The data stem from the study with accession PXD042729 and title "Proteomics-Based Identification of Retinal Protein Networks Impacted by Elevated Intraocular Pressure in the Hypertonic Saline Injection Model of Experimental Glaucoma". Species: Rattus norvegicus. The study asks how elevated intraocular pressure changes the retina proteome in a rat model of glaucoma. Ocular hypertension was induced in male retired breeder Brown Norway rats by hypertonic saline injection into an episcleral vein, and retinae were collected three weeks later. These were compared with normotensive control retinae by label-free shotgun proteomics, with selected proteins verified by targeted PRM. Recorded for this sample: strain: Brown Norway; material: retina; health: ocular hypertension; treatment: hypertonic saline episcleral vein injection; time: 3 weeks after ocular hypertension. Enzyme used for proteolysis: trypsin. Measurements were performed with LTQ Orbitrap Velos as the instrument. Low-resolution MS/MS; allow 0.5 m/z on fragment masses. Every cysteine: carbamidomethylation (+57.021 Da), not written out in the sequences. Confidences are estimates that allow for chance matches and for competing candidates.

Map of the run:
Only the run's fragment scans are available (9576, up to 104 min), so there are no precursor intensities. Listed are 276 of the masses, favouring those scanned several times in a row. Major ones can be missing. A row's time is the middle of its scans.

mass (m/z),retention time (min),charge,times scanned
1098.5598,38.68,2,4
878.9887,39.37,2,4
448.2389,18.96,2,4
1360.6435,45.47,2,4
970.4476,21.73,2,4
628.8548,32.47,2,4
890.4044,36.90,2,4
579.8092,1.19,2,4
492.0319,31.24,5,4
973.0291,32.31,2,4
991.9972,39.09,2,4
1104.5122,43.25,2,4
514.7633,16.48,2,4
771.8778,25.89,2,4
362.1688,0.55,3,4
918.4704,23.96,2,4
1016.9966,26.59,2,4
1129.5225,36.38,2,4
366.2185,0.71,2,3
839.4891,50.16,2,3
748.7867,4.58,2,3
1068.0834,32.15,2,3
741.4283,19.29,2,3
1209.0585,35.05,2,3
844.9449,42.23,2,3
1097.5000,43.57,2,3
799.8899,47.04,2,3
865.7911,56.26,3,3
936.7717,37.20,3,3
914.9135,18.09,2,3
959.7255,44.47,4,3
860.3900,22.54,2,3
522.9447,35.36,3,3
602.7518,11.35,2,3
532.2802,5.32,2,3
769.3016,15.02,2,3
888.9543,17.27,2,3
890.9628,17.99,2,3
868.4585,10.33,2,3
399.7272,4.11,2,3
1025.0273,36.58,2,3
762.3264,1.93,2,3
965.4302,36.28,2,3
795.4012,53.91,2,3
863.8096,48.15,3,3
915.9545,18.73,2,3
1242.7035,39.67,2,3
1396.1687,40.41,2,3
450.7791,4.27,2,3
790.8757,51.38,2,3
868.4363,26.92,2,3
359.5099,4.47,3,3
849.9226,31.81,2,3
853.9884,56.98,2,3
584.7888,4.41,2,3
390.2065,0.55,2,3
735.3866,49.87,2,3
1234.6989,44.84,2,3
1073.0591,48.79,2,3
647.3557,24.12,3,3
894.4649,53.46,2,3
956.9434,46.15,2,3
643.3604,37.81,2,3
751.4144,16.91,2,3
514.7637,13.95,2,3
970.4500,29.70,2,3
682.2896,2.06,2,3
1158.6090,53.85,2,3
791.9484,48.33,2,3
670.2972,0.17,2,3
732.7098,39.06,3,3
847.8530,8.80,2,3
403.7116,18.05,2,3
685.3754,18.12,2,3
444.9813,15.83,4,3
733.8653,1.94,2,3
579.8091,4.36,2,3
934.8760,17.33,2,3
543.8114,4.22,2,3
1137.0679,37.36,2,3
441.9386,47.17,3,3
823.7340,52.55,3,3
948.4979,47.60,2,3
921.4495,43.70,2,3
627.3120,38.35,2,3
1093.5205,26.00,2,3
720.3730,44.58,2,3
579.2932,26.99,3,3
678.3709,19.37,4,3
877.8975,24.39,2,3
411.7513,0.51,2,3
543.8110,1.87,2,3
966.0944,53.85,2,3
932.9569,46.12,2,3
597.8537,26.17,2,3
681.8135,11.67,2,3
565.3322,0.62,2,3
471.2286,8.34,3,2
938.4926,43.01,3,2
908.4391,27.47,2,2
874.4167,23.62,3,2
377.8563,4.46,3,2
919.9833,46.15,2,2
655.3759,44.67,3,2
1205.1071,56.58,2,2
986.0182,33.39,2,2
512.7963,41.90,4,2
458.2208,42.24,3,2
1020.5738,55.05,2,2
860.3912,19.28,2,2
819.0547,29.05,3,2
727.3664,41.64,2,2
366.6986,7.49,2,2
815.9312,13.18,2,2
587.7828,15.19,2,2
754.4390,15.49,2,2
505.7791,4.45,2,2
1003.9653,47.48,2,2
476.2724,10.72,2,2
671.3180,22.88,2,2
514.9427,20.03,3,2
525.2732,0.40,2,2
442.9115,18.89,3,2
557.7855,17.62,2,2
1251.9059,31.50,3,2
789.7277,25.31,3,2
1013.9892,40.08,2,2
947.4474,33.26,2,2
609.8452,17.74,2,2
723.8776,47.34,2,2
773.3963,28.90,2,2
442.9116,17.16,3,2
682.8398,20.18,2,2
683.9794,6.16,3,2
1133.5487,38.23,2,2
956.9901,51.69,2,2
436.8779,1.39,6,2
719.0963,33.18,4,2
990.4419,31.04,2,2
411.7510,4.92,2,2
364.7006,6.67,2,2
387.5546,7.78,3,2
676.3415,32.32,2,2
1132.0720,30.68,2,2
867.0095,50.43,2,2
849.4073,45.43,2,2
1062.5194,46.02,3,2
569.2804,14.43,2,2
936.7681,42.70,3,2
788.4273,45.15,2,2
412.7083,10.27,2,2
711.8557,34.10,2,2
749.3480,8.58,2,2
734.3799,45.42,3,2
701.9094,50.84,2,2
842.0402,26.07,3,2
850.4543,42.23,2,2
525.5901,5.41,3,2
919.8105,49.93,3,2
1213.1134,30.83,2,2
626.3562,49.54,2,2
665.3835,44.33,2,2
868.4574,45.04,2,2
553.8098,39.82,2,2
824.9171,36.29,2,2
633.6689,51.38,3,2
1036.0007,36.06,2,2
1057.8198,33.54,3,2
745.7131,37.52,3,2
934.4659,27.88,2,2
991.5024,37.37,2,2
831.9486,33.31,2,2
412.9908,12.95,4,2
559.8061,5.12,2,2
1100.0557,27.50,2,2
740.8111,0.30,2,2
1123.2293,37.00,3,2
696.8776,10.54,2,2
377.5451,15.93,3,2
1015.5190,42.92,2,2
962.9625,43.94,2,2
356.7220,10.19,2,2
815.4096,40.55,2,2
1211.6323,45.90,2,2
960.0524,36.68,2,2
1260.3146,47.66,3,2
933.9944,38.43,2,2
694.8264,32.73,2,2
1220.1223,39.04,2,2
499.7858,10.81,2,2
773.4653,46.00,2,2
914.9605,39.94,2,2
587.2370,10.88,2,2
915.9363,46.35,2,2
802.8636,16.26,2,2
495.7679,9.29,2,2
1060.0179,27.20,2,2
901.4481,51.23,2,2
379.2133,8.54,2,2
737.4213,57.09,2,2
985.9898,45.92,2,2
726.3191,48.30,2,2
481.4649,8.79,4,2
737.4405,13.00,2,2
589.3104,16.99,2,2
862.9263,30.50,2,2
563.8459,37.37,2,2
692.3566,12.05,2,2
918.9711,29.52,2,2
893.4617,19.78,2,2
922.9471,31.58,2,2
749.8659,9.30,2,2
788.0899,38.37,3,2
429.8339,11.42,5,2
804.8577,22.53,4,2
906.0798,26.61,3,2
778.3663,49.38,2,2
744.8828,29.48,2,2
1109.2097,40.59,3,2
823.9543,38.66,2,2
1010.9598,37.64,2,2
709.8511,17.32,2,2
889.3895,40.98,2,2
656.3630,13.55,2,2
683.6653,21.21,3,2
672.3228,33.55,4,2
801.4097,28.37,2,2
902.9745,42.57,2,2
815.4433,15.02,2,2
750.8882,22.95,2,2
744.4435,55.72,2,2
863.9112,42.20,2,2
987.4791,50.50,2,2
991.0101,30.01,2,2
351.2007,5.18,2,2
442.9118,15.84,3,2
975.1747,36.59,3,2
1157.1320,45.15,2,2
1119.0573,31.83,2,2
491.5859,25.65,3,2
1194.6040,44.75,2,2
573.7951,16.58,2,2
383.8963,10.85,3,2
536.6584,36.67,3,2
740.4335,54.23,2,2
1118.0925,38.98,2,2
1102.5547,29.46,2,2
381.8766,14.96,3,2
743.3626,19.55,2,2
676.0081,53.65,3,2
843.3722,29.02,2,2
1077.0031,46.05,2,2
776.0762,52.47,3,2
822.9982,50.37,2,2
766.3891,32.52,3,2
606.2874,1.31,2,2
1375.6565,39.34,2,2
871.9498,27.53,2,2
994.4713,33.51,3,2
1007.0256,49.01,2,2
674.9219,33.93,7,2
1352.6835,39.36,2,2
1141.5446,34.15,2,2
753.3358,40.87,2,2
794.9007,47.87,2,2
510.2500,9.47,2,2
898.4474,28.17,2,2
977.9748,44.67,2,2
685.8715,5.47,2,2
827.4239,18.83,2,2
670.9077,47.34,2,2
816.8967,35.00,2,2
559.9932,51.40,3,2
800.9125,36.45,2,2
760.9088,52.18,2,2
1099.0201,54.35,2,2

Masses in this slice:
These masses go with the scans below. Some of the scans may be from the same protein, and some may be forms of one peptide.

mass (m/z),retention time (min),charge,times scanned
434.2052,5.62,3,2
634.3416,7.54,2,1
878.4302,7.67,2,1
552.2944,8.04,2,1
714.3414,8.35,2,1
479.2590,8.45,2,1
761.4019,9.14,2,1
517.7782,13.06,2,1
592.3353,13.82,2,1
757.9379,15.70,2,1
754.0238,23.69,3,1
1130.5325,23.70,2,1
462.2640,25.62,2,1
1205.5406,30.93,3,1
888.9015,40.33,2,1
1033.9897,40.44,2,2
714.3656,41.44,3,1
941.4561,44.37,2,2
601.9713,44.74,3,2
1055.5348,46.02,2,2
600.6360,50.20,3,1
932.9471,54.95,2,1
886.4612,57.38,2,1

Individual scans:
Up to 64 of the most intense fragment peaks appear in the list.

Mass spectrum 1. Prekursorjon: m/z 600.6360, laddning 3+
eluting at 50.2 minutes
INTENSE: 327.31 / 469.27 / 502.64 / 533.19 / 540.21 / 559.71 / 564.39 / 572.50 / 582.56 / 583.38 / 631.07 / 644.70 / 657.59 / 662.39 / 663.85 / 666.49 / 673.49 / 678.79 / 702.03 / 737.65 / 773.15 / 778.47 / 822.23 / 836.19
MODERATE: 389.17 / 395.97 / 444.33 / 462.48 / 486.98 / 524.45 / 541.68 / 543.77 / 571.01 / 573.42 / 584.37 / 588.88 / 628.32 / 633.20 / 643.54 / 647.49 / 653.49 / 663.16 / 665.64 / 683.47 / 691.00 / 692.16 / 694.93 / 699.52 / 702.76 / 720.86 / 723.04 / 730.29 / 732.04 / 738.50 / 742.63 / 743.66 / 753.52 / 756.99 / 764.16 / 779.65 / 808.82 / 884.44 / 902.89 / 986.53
Assignments:
mz,ion
327.31,b4
469.27,b6
502.64,y6
524.45,y13(2+)
540.21,b7
559.71,y14(2+) or y7
564.39,b14(2+)
631.07,y16(2+)
666.49,y17(2+)
673.49,y9
678.79,b18(2+)
702.03,y18(2+)
737.65,y19(2+)
742.63,b20(2+)
753.52,b10
773.15,y20(2+)
808.82,y21(2+)
884.44,b11
Putative IDs:
  [+42.0106]-AAAAAAAAAAMTAAGGGGAGAAR, probability 0.90
Source protein: ADP-ribosylhydrolase ARH3 (Adprs, F7FP45)

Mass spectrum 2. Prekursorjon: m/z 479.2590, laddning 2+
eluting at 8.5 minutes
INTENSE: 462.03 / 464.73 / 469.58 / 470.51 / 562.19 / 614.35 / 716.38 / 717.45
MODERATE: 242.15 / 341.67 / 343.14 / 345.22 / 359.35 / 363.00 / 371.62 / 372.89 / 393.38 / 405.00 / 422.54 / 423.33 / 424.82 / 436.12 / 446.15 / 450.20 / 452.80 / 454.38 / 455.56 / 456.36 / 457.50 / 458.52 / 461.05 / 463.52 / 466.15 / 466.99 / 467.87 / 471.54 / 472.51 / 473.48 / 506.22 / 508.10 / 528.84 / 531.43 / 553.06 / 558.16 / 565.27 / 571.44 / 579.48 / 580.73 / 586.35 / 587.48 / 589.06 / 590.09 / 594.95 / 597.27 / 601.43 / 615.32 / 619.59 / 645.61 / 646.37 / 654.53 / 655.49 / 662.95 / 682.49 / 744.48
Assignments: -
Putative IDs: no reliable match

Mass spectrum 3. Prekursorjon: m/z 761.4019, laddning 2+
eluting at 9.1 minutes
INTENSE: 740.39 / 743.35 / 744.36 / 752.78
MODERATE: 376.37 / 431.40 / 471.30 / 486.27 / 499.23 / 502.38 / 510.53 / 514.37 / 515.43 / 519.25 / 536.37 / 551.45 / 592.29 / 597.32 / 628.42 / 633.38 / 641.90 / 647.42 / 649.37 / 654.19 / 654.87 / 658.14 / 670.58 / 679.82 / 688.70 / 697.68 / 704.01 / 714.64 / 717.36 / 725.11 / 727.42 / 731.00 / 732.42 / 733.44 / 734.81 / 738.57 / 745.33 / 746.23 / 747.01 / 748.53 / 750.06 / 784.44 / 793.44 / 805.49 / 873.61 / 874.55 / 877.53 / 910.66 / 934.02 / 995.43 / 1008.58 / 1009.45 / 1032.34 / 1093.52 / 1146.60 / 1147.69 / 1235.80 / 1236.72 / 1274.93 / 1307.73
Assignments:
mz,ion
376.37,y3
486.27,a5
514.37,b5
628.42,b6-NH3
649.37,y6
654.19,y12(2+)
748.53,y7
752.78,prec-H2O(2+)
873.61,b8
874.55,b8 13C
877.53,y8
1008.58,y9
1009.45,y9 13C
1146.60,b11
1235.80,y11
1236.72,y11 13C
Putative IDs:
  SKANLMEVSADKTK, probability 0.99
Source protein: Lupus La protein homolog (Ssb, P38656)

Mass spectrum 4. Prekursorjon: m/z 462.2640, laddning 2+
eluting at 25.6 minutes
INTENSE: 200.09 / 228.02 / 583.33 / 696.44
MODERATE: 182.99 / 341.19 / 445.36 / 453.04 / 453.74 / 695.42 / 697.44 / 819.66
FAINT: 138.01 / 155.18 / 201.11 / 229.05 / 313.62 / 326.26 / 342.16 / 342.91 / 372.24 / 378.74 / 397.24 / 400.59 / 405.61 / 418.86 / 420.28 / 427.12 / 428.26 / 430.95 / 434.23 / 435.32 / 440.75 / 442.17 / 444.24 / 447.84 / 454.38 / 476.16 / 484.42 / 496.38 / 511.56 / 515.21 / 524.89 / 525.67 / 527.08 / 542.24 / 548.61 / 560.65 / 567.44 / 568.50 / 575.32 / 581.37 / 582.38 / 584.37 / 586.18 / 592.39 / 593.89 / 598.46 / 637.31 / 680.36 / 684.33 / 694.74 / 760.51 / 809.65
Assignments: -
Putative IDs: unknown

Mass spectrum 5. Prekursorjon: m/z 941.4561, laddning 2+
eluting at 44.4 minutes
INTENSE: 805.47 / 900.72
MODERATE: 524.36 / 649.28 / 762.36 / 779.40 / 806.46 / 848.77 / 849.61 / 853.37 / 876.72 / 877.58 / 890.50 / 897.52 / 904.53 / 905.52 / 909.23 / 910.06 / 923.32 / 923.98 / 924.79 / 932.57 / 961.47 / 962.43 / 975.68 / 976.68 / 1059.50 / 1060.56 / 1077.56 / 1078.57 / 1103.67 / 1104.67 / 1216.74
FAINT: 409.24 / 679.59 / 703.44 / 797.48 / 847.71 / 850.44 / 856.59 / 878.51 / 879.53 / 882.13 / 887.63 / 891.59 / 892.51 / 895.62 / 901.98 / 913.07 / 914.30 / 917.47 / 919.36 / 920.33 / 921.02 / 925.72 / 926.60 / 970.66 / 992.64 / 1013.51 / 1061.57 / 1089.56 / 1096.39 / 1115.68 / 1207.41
Assignments:
mz,ion
409.24,y3
524.36,y4
649.28,b6-NH3
762.36,b7-NH3
779.40,b7
805.47,y7
806.46,y7 13C
877.58,y16(2+)
890.50,b8-NH3
891.59,b8-NH3 13C
904.53,y8
905.52,y8 13C
932.57,prec-H2O(2+)
961.47,b9-NH3
962.43,b9-NH3 13C
975.68,y9
976.68,y9 13C
1059.50,b10-H2O
1060.56,b10-NH3
1061.57,b10-NH3 13C
1077.56,b10
1078.57,b10 13C
1103.67,y10
1104.67,y10 13C
1216.74,y11
Putative IDs:
  QGFGEM[+15.9949]LQAVPLADSFR, probability 0.90
Source protein: DNA repair nuclease/redox regulator APEX1 (Apex1, P43138)

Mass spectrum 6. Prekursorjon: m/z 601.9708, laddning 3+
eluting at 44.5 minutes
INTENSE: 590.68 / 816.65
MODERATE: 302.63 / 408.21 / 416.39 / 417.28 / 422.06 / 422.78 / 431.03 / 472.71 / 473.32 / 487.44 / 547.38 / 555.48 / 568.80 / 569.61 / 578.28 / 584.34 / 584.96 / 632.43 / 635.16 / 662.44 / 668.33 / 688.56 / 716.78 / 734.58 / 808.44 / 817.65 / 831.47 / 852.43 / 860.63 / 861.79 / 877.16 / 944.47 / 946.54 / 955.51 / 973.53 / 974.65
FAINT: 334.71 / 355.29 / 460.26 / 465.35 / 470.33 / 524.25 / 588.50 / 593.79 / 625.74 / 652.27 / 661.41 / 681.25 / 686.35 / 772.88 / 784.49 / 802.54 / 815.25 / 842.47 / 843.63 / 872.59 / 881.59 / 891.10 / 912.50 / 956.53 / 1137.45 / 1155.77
Assignments:
mz,ion
334.71,y5(2+)
355.29,b4-H2O
408.21,y3
416.39,y6(2+)
431.03,b8(2+)
472.71,y7(2+)
487.44,b9(2+)
568.80,b10(2+)
668.33,y5
716.78,y11(2+)
816.65,y13(2+)
831.47,y6
842.47,b8-H2O
944.47,y7
955.51,b9-H2O
973.53,b9
Putative IDs:
  TASIYNPIIYIM[+15.9949]M[+15.9949]NK, probability 0.99
Source protein: Rhodopsin (Rho, A6IL03)

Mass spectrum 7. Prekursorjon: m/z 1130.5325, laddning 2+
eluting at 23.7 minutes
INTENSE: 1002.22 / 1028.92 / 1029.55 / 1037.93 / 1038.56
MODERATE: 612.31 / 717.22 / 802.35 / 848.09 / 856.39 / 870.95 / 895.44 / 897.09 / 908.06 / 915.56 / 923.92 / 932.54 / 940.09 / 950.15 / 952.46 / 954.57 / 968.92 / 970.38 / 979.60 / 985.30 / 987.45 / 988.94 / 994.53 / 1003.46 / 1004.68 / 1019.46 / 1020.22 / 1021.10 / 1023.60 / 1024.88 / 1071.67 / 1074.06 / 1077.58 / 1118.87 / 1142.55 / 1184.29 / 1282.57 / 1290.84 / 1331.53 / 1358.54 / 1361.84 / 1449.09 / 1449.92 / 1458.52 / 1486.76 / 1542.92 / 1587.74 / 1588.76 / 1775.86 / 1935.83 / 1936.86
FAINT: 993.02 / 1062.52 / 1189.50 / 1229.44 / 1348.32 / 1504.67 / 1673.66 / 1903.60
Assignments:
mz,ion
612.31,b6
802.35,y8
940.09,y19(2+)
952.46,b10-H2O
970.38,b10
1002.22,b20(2+)
1024.88,y21(2+)
1037.93,b21(2+)
1071.67,b11
1118.87,y11
1142.55,b12
1189.50,y12
1229.44,b13
1290.84,y13
1361.84,y14
1458.52,b15
1587.74,b16
1588.76,b16 13C
1775.86,b18
1935.83,y20
1936.86,y20 13C
Putative IDs:
  NPLGDDEASATASKTETSQVAPA, probability 0.99
Source protein: Rhodopsin (Rho, A6IL03)

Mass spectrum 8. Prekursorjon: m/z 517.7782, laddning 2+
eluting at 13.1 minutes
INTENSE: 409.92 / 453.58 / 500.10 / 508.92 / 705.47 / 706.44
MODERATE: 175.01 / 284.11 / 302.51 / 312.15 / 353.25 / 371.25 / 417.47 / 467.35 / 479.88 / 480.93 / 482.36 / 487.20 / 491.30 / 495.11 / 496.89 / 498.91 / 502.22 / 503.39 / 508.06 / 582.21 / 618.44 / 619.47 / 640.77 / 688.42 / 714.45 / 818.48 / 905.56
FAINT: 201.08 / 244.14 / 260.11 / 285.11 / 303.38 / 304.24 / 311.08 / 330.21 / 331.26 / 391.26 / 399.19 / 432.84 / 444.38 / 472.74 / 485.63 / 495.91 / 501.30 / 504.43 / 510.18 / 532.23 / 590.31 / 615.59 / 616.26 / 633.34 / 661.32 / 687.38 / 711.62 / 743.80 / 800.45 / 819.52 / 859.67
Assignments:
mz,ion
312.15,b3-H2O
330.21,b3
353.25,y6(2+)
399.19,b4-H2O
409.92,y7(2+)
453.58,y8(2+)
503.39,y4
504.43,y4 13C
508.92,prec-H2O(2+)
532.23,b5
618.44,y5
619.47,y5 13C
633.34,b6
687.38,y6-H2O
688.42,y6-NH3
705.47,y6
706.44,y6 13C
714.45,b7-H2O
800.45,y7-H2O
818.48,y7
819.52,y7 13C
905.56,y8
Putative IDs:
  [+42.0106]-SSISDTVKR, probability 0.99
Source protein: Aldehyde dehydrogenase, dimeric NADP-preferring (Aldh3a1, P11883)

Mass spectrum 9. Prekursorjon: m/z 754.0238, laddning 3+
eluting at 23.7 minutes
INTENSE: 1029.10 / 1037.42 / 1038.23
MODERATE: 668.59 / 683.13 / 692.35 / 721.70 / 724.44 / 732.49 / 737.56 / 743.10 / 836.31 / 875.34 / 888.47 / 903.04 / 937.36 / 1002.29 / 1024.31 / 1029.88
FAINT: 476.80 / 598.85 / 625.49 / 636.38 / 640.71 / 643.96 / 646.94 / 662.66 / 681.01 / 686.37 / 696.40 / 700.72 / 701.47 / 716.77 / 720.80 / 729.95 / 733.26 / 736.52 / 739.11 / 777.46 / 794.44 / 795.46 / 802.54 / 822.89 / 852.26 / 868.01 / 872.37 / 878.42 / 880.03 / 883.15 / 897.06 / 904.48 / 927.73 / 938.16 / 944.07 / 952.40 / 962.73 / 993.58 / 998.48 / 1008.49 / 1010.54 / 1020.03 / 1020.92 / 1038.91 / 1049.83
Assignments:
mz,ion
721.70,b15-NH3(2+)
1002.29,b20(2+)
1037.42,b21(2+)
Putative IDs:
  NPLGDDEASATASKTETSQVAPA, probability 0.90
Source protein: Rhodopsin (Rho, A6IL03)

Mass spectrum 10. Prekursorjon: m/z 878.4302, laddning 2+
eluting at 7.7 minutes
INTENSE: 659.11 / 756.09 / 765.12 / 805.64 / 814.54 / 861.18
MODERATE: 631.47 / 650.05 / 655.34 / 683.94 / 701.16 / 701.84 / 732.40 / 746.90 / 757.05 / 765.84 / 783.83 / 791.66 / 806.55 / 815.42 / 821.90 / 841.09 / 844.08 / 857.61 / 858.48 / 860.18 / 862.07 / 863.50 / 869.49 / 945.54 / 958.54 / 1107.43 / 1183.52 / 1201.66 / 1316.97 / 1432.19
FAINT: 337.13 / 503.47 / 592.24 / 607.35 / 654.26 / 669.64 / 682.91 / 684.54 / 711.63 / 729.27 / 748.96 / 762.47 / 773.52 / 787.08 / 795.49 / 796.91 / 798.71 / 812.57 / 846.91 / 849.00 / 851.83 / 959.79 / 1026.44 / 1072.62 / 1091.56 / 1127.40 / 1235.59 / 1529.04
Assignments:
mz,ion
503.47,y4
631.47,y5
659.11,y11(2+)
756.09,y13-H2O(2+)
765.12,y13(2+)
805.64,b14(2+)
857.61,y7
858.48,y7 13C
869.49,prec-H2O(2+)
958.54,y8
1072.62,y9
1107.43,b10-H2O
1183.52,y10-H2O
1201.66,y10
1235.59,b11-H2O
Putative IDs:
  NLPDDENTPEKRAEK, probability 0.99
Source protein: Recoverin (Rcvrn, A6HFI9)

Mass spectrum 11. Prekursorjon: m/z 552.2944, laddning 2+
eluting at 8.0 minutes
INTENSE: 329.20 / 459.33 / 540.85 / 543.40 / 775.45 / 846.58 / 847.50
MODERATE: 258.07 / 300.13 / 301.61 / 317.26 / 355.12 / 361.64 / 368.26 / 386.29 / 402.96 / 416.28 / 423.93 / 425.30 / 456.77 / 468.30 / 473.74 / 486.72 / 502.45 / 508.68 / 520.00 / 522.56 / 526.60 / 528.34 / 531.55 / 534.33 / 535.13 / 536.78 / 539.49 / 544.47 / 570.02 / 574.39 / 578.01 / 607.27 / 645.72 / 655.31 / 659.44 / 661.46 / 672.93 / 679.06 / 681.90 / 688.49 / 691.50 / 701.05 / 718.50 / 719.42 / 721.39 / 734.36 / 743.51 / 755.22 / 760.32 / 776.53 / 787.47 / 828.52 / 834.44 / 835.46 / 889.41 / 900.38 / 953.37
Assignments:
mz,ion
258.07,b3
317.26,y3
329.20,b4
368.26,b5-H2O
386.29,b5
416.28,y4
423.93,y10(2+)
425.30,b6-H2O
543.40,prec-H2O(2+)
574.39,y6
661.46,y7
718.50,y8
775.45,y9
776.53,y9 13C
787.47,b10
828.52,y10-H2O
846.58,y10
847.50,y10 13C
Putative IDs:
  TGVAGGSSAVAAR, probability 0.99
Source protein: Similar to RGS9-1 anchor protein (Predicted) (Rgs9bp, A6JAC0)

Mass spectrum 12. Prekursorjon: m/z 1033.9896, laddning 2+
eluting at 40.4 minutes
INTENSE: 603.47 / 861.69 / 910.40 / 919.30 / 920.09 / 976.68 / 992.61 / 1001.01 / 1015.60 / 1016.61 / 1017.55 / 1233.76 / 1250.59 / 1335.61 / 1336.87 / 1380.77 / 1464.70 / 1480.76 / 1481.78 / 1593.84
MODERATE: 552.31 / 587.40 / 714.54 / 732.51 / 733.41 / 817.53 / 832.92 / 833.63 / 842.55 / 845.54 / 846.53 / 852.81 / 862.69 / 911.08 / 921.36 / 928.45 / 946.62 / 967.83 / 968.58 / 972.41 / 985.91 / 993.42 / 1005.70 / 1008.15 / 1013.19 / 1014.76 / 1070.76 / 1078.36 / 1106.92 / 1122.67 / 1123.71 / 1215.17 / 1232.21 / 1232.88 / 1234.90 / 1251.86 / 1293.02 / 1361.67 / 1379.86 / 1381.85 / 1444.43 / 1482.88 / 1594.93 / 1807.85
Assignments:
mz,ion
587.40,b5
603.47,y6
732.51,y7
817.53,b7
845.54,y8
846.53,y8 13C
861.69,y15(2+)
919.30,y16(2+)
928.45,b8-H2O
976.68,y17(2+)
992.61,y9
993.42,y9 13C
1250.59,y11
1335.61,b11
1361.67,y12-H2O
1379.86,y12
1464.70,b12
1480.76,y13
1593.84,y14
1594.93,y14 13C
Putative IDs:
  DDDKLTEEEFIEGTLANK, probability 0.99
Source protein: Recoverin (Rcvrn, A6HFI9)

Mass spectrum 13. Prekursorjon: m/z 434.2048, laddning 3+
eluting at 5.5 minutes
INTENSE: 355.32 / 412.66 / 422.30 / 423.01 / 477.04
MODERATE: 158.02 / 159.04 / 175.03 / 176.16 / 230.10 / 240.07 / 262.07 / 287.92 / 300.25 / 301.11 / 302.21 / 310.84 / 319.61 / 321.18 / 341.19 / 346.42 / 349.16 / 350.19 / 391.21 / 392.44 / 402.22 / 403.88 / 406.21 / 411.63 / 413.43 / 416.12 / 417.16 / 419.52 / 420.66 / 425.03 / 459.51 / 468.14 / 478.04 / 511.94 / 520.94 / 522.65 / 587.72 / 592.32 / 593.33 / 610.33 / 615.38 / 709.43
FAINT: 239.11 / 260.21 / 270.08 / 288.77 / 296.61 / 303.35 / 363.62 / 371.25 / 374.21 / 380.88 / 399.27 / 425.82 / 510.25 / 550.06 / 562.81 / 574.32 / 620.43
Assignments:
mz,ion
175.03,y1 or y3(2+)
349.16,y3
350.19,y3 13C
355.32,b7(2+)
412.66,b8(2+)
422.30,b5
477.04,b9(2+)
574.32,y5-H2O
592.32,y5
709.43,b7
Putative IDs:
  VAHGGTWDQSSR, probability 0.98
Source protein: Aldehyde dehydrogenase, dimeric NADP-preferring (Aldh3a1, P11883)

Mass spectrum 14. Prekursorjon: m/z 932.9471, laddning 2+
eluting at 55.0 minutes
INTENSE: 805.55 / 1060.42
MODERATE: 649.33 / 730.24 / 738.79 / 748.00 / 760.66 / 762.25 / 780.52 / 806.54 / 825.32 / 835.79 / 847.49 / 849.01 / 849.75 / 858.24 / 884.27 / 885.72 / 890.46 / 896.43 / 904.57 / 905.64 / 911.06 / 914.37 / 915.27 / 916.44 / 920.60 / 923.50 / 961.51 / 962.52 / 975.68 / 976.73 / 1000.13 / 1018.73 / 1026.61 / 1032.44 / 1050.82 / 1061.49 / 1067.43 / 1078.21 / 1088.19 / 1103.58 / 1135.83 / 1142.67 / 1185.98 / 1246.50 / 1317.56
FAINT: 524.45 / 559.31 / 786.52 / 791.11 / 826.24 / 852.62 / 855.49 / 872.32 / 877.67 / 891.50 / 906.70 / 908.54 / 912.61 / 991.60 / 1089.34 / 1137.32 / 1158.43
Against scan 5, the neutral mass is about 17.02 Da lighter. The peaks in common include scan 5's y4, y7, y8, y9 and y10. Shifted by that mass: that scan's b7 to 762.25, b10 to 1060.42.
Assignments:
mz,ion
524.45,y4
649.33,b6
762.25,b7
805.55,y7
806.54,y7 13C
890.46,b8
891.50,b8 13C
904.57,y8
905.64,y8 13C
961.51,b9
962.52,b9 13C
975.68,y9
1060.42,b10
1061.49,b10 13C
1103.58,y10
Putative IDs:
  [-17.0265]-QGFGEM[+15.9949]LQAVPLADSFR, probability 0.99
Source protein: DNA repair nuclease/redox regulator APEX1 (Apex1, P43138)

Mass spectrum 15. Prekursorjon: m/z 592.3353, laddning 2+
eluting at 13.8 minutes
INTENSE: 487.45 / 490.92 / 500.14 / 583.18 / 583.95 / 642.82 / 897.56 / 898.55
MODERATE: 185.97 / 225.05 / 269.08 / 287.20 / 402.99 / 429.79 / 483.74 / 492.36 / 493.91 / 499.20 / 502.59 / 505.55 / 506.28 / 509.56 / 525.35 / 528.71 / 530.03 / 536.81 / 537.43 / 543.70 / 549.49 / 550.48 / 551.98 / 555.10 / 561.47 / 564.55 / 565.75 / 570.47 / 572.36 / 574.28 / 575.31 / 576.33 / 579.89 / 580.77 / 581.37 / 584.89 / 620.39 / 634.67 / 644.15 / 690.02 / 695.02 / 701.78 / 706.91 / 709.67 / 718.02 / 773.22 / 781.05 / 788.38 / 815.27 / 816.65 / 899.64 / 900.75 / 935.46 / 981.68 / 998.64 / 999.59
Assignments:
mz,ion
185.97,b2
269.08,b3-H2O
287.20,b3
490.92,y9-H2O(2+)
500.14,y9(2+)
583.18,prec-H2O(2+)
897.56,y8
898.55,y8 13C
998.64,y9
999.59,y9 13C
Putative IDs:
  GKTPGQIVMPR, probability 0.90
Source protein: Inosine triphosphate pyrophosphatase (Itpa, D3ZW55)

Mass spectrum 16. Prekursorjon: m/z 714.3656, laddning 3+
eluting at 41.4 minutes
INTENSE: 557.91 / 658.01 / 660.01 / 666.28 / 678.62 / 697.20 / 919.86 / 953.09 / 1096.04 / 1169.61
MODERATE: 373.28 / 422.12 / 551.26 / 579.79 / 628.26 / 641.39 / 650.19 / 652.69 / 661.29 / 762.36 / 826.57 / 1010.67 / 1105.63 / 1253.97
Assignments: -
Putative IDs: unknown

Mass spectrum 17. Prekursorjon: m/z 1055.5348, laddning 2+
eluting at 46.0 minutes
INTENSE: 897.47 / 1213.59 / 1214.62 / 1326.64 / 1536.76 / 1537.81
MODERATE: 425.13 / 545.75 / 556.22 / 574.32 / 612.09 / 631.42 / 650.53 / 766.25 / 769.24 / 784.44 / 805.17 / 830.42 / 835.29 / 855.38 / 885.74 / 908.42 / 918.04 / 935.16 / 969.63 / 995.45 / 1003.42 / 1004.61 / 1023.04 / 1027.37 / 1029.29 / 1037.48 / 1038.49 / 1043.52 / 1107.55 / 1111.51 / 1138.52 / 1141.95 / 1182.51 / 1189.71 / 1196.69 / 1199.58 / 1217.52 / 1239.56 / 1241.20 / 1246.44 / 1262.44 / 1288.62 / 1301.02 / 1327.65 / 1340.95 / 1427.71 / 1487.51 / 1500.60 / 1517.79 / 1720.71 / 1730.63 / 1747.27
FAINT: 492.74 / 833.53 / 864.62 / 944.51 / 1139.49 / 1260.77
Assignments:
mz,ion
556.22,b5-H2O
574.32,b5
766.25,b7-H2O
769.24,y14(2+)
784.44,b7
805.17,y7
897.47,b8
908.42,y17-H2O(2+)
1003.42,y9
1004.61,y9 13C
1107.55,b10
1213.59,y11
1214.62,y11 13C
1288.62,b12-NH3
1326.64,y12
1327.65,y12 13C
1517.79,b14
1536.76,y14
1537.81,y14 13C
Putative IDs:
  M[+15.9949]ESPIPILPLPTPDSETEK, probability 0.90
Source protein: Septin-5 (Septin5, Q9JJM9)

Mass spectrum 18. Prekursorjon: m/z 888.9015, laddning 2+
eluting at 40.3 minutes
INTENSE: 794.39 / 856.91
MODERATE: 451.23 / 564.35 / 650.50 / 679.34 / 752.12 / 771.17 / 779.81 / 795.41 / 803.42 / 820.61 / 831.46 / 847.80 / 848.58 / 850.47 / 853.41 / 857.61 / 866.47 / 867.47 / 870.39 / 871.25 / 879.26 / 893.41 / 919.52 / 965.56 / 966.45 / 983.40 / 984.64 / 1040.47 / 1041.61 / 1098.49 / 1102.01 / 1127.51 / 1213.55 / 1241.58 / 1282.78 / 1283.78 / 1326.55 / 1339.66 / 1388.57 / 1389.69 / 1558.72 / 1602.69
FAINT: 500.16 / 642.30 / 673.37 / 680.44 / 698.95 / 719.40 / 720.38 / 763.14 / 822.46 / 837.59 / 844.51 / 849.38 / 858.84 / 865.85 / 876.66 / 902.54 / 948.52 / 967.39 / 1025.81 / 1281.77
Assignments:
mz,ion
679.34,y5
680.44,y5 13C
794.39,y6
795.41,y6 13C
803.42,b7-NH3
965.56,b8-H2O
966.45,b8-NH3
967.39,b8-NH3 13C
983.40,b8
1098.49,b9
1602.69,b13
Putative IDs:
  TFVQ[+0.9840]EDVYDEFVER, probability 0.25
  other, probability 0.75
Source protein: Aldehyde dehydrogenase, mitochondrial (Aldh2, P11884), if the peptide is right

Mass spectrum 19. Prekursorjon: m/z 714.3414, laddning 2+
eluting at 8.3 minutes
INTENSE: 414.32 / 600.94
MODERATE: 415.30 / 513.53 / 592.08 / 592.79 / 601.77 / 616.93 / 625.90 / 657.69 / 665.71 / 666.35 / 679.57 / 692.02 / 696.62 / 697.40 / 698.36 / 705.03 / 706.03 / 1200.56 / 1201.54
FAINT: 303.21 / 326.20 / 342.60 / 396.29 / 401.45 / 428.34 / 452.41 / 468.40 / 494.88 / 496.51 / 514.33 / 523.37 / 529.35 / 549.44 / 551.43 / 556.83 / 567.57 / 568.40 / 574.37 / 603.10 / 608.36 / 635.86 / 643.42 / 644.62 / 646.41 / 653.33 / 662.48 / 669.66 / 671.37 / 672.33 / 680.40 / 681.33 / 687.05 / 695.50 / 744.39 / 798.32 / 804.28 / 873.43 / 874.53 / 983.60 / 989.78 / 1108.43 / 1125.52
Relative to scan 10, this peptide measures about 328.18 Da lighter. Shifted by that mass, divided by the ion's charge: that scan's y5 to 303.21 (y2 here), y7 to 529.35 (y4 here), y10 to 873.43 (y7 here), y11(2+) to 494.88 (y8(2+) here), y13(2+) to 600.94 (y10(2+) here).
Assignments:
mz,ion
303.21,y2
414.32,y3-H2O
415.30,y3-H2O 13C
494.88,y8(2+)
529.35,y4
600.94,y10(2+)
657.69,y11(2+)
666.35,b6-H2O
798.32,b7
873.43,y7
1108.43,b10-NH3
1125.52,b10
1200.56,y10
1201.54,y10 13C
Putative IDs:
  NLPDDENTPEKR, probability 0.99
Source protein: Recoverin (Rcvrn, A6HFI9)

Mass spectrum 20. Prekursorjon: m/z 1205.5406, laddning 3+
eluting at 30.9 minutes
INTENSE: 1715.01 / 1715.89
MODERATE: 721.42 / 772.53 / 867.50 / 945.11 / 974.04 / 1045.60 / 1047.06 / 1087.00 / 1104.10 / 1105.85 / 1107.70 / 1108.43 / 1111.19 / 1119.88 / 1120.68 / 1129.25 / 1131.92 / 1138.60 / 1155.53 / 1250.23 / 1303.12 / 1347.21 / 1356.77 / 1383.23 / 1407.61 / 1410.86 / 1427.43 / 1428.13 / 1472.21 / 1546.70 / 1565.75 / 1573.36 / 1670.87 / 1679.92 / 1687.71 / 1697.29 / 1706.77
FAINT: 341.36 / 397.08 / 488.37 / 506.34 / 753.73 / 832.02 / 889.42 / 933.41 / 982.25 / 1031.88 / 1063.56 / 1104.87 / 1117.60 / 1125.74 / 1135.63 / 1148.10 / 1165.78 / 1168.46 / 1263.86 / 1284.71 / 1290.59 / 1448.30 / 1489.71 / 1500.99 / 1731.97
Assignments:
mz,ion
1087.00,b30(3+)
1119.88,b31(3+)
1290.59,y13
1303.12,y26(2+)
1356.77,b25(2+)
1383.23,y27(2+)
1565.75,b29(2+)
1715.01,b32(2+)
Putative IDs:
  NCM[+15.9949]LTTLCCGKNPLGDDEASATASKTETSQVAPA, probability 0.90
Source protein: Rhodopsin (Rho, A6IL03)

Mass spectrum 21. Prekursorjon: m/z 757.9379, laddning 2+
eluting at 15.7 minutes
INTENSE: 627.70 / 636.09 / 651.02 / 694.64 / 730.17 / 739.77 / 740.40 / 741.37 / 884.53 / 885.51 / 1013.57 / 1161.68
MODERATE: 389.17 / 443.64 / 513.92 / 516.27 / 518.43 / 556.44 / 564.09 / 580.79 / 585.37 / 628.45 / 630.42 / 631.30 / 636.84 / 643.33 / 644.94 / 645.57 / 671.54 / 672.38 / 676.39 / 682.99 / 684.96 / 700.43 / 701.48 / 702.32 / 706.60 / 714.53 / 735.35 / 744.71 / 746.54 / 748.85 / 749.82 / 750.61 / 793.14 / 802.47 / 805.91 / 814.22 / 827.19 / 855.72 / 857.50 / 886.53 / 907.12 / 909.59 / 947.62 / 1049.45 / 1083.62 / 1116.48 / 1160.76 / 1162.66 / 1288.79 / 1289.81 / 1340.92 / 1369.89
Assignments:
mz,ion
580.79,y9(2+)
631.30,b5
644.94,y10(2+)
701.48,y11(2+)
748.85,prec-H2O(2+)
884.53,y7
1013.57,y8
1083.62,b9
1160.76,y9
1288.79,y10
1289.81,y10 13C
1340.92,b11
Putative IDs:
  LIQFEPQKVKER, probability 0.99
Source protein: Recoverin (Rcvrn, A6HFI9)

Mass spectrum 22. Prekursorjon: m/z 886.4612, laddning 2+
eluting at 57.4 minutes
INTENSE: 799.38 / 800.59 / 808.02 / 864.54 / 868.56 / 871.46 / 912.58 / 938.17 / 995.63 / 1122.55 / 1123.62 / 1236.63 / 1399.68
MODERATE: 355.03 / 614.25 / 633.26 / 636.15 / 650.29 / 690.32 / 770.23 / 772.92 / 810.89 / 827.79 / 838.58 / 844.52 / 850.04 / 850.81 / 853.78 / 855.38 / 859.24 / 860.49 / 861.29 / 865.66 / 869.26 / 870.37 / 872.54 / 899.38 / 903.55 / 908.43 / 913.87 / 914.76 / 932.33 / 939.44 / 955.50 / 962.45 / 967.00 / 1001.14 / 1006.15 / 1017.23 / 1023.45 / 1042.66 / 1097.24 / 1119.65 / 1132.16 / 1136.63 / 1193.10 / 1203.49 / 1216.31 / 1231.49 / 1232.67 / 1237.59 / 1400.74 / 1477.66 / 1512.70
Against scan 6, this peptide measures about 31.98 Da lighter. Moved by the same mass, divided by the ion's charge: that scan's y6 to 799.38, y7 to 912.58, y13(2+) to 800.59.
Assignments:
mz,ion
633.26,b6-NH3
650.29,b6
799.38,y6
800.59,y13(2+)
912.58,y7
955.50,b9-H2O
1119.65,b10-NH3
1122.55,y9
1123.62,y9 13C
1136.63,b10
1232.67,b11-NH3
1236.63,y10
1237.59,y10 13C
1399.68,y11
1400.74,y11 13C
1512.70,y12
Putative IDs:
  TASIYNPIIYIMMNK, probability 0.99
Source protein: Rhodopsin (Rho, A6IL03)

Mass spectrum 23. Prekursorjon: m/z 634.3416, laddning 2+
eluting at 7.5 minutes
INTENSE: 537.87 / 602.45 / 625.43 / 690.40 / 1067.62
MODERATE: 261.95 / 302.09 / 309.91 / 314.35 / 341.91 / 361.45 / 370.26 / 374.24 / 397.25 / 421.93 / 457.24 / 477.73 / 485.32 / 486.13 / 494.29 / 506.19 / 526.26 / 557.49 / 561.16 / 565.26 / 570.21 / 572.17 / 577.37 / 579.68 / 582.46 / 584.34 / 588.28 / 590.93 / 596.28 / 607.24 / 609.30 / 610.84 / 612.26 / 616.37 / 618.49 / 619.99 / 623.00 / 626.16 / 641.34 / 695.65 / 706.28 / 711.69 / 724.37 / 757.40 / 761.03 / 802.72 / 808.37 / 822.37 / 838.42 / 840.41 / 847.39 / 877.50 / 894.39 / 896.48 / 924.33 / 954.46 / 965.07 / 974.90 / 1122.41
Assignments:
mz,ion
314.35,b3
374.24,y3
477.73,y8(2+)
494.29,y4-NH3
557.49,b5
565.26,y5-NH3
582.46,y5
590.93,y10(2+)
625.43,prec-H2O(2+)
711.69,y6
757.40,b7
840.41,y7
877.50,b8-NH3
894.39,b8
954.46,y8
1067.62,y9
Putative IDs:
  SLLNEEAHKAR, probability 0.99
Source protein: Aldehyde dehydrogenase, dimeric NADP-preferring (Aldh3a1, P11883)

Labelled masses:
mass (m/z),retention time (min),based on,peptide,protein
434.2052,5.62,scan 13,VAHGGTWDQSSR,Aldh3a1
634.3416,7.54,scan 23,SLLNEEAHKAR,Aldh3a1
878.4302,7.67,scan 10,NLPDDENTPEKRAEK,Rcvrn
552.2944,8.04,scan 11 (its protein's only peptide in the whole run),TGVAGGSSAVAAR,Rgs9bp (rests on one peptide)
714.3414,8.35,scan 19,NLPDDENTPEKR,Rcvrn
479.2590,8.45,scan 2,unlabelled,-
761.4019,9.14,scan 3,SKANLMEVSADKTK,Ssb
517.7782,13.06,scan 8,[+42.0106]-SSISDTVKR,Aldh3a1
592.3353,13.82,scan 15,GKTPGQIVMPR,Itpa
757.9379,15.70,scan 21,LIQFEPQKVKER,Rcvrn
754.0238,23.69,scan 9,NPLGDDEASATASKTETSQVAPA,Rho
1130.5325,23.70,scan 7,NPLGDDEASATASKTETSQVAPA,Rho
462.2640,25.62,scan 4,unlabelled,-
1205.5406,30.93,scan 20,NCM[+15.9949]LTTLCCGKNPLGDDEASATASKTETSQVAPA,Rho
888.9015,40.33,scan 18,TFVQ[+0.9840]EDVYDEFVER (only a guess),"Aldh2, if the peptide is right"
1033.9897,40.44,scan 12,DDDKLTEEEFIEGTLANK,Rcvrn
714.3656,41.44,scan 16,unlabelled,-
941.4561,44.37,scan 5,QGFGEM[+15.9949]LQAVPLADSFR,Apex1
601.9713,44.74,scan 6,TASIYNPIIYIM[+15.9949]M[+15.9949]NK,Rho
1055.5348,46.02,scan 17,M[+15.9949]ESPIPILPLPTPDSETEK,Septin5
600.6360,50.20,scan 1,[+42.0106]-AAAAAAAAAAMTAAGGGGAGAAR,Adprs
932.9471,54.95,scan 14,[-17.0265]-QGFGEM[+15.9949]LQAVPLADSFR,Apex1
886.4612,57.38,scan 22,TASIYNPIIYIMMNK,Rho

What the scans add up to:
- Scans 6, 7, 9, 20 and 22: 3 peptides of Rhodopsin (Rho, A6IL03). These scans cover residues 297-311 and 315-348 of its 348 residues.
- Scans 8, 13 and 23: 3 peptides of Aldehyde dehydrogenase, dimeric NADP-preferring (Aldh3a1, P11883). These scans cover residues 2-10, 303-314 and 432-442 of its 453 residues.
- Scans 10, 12, 19 and 21: 4 peptides of Recoverin (Rcvrn, A6HFI9). These scans cover residues 140-154, 163-180 and 185-196 of its 202 residues.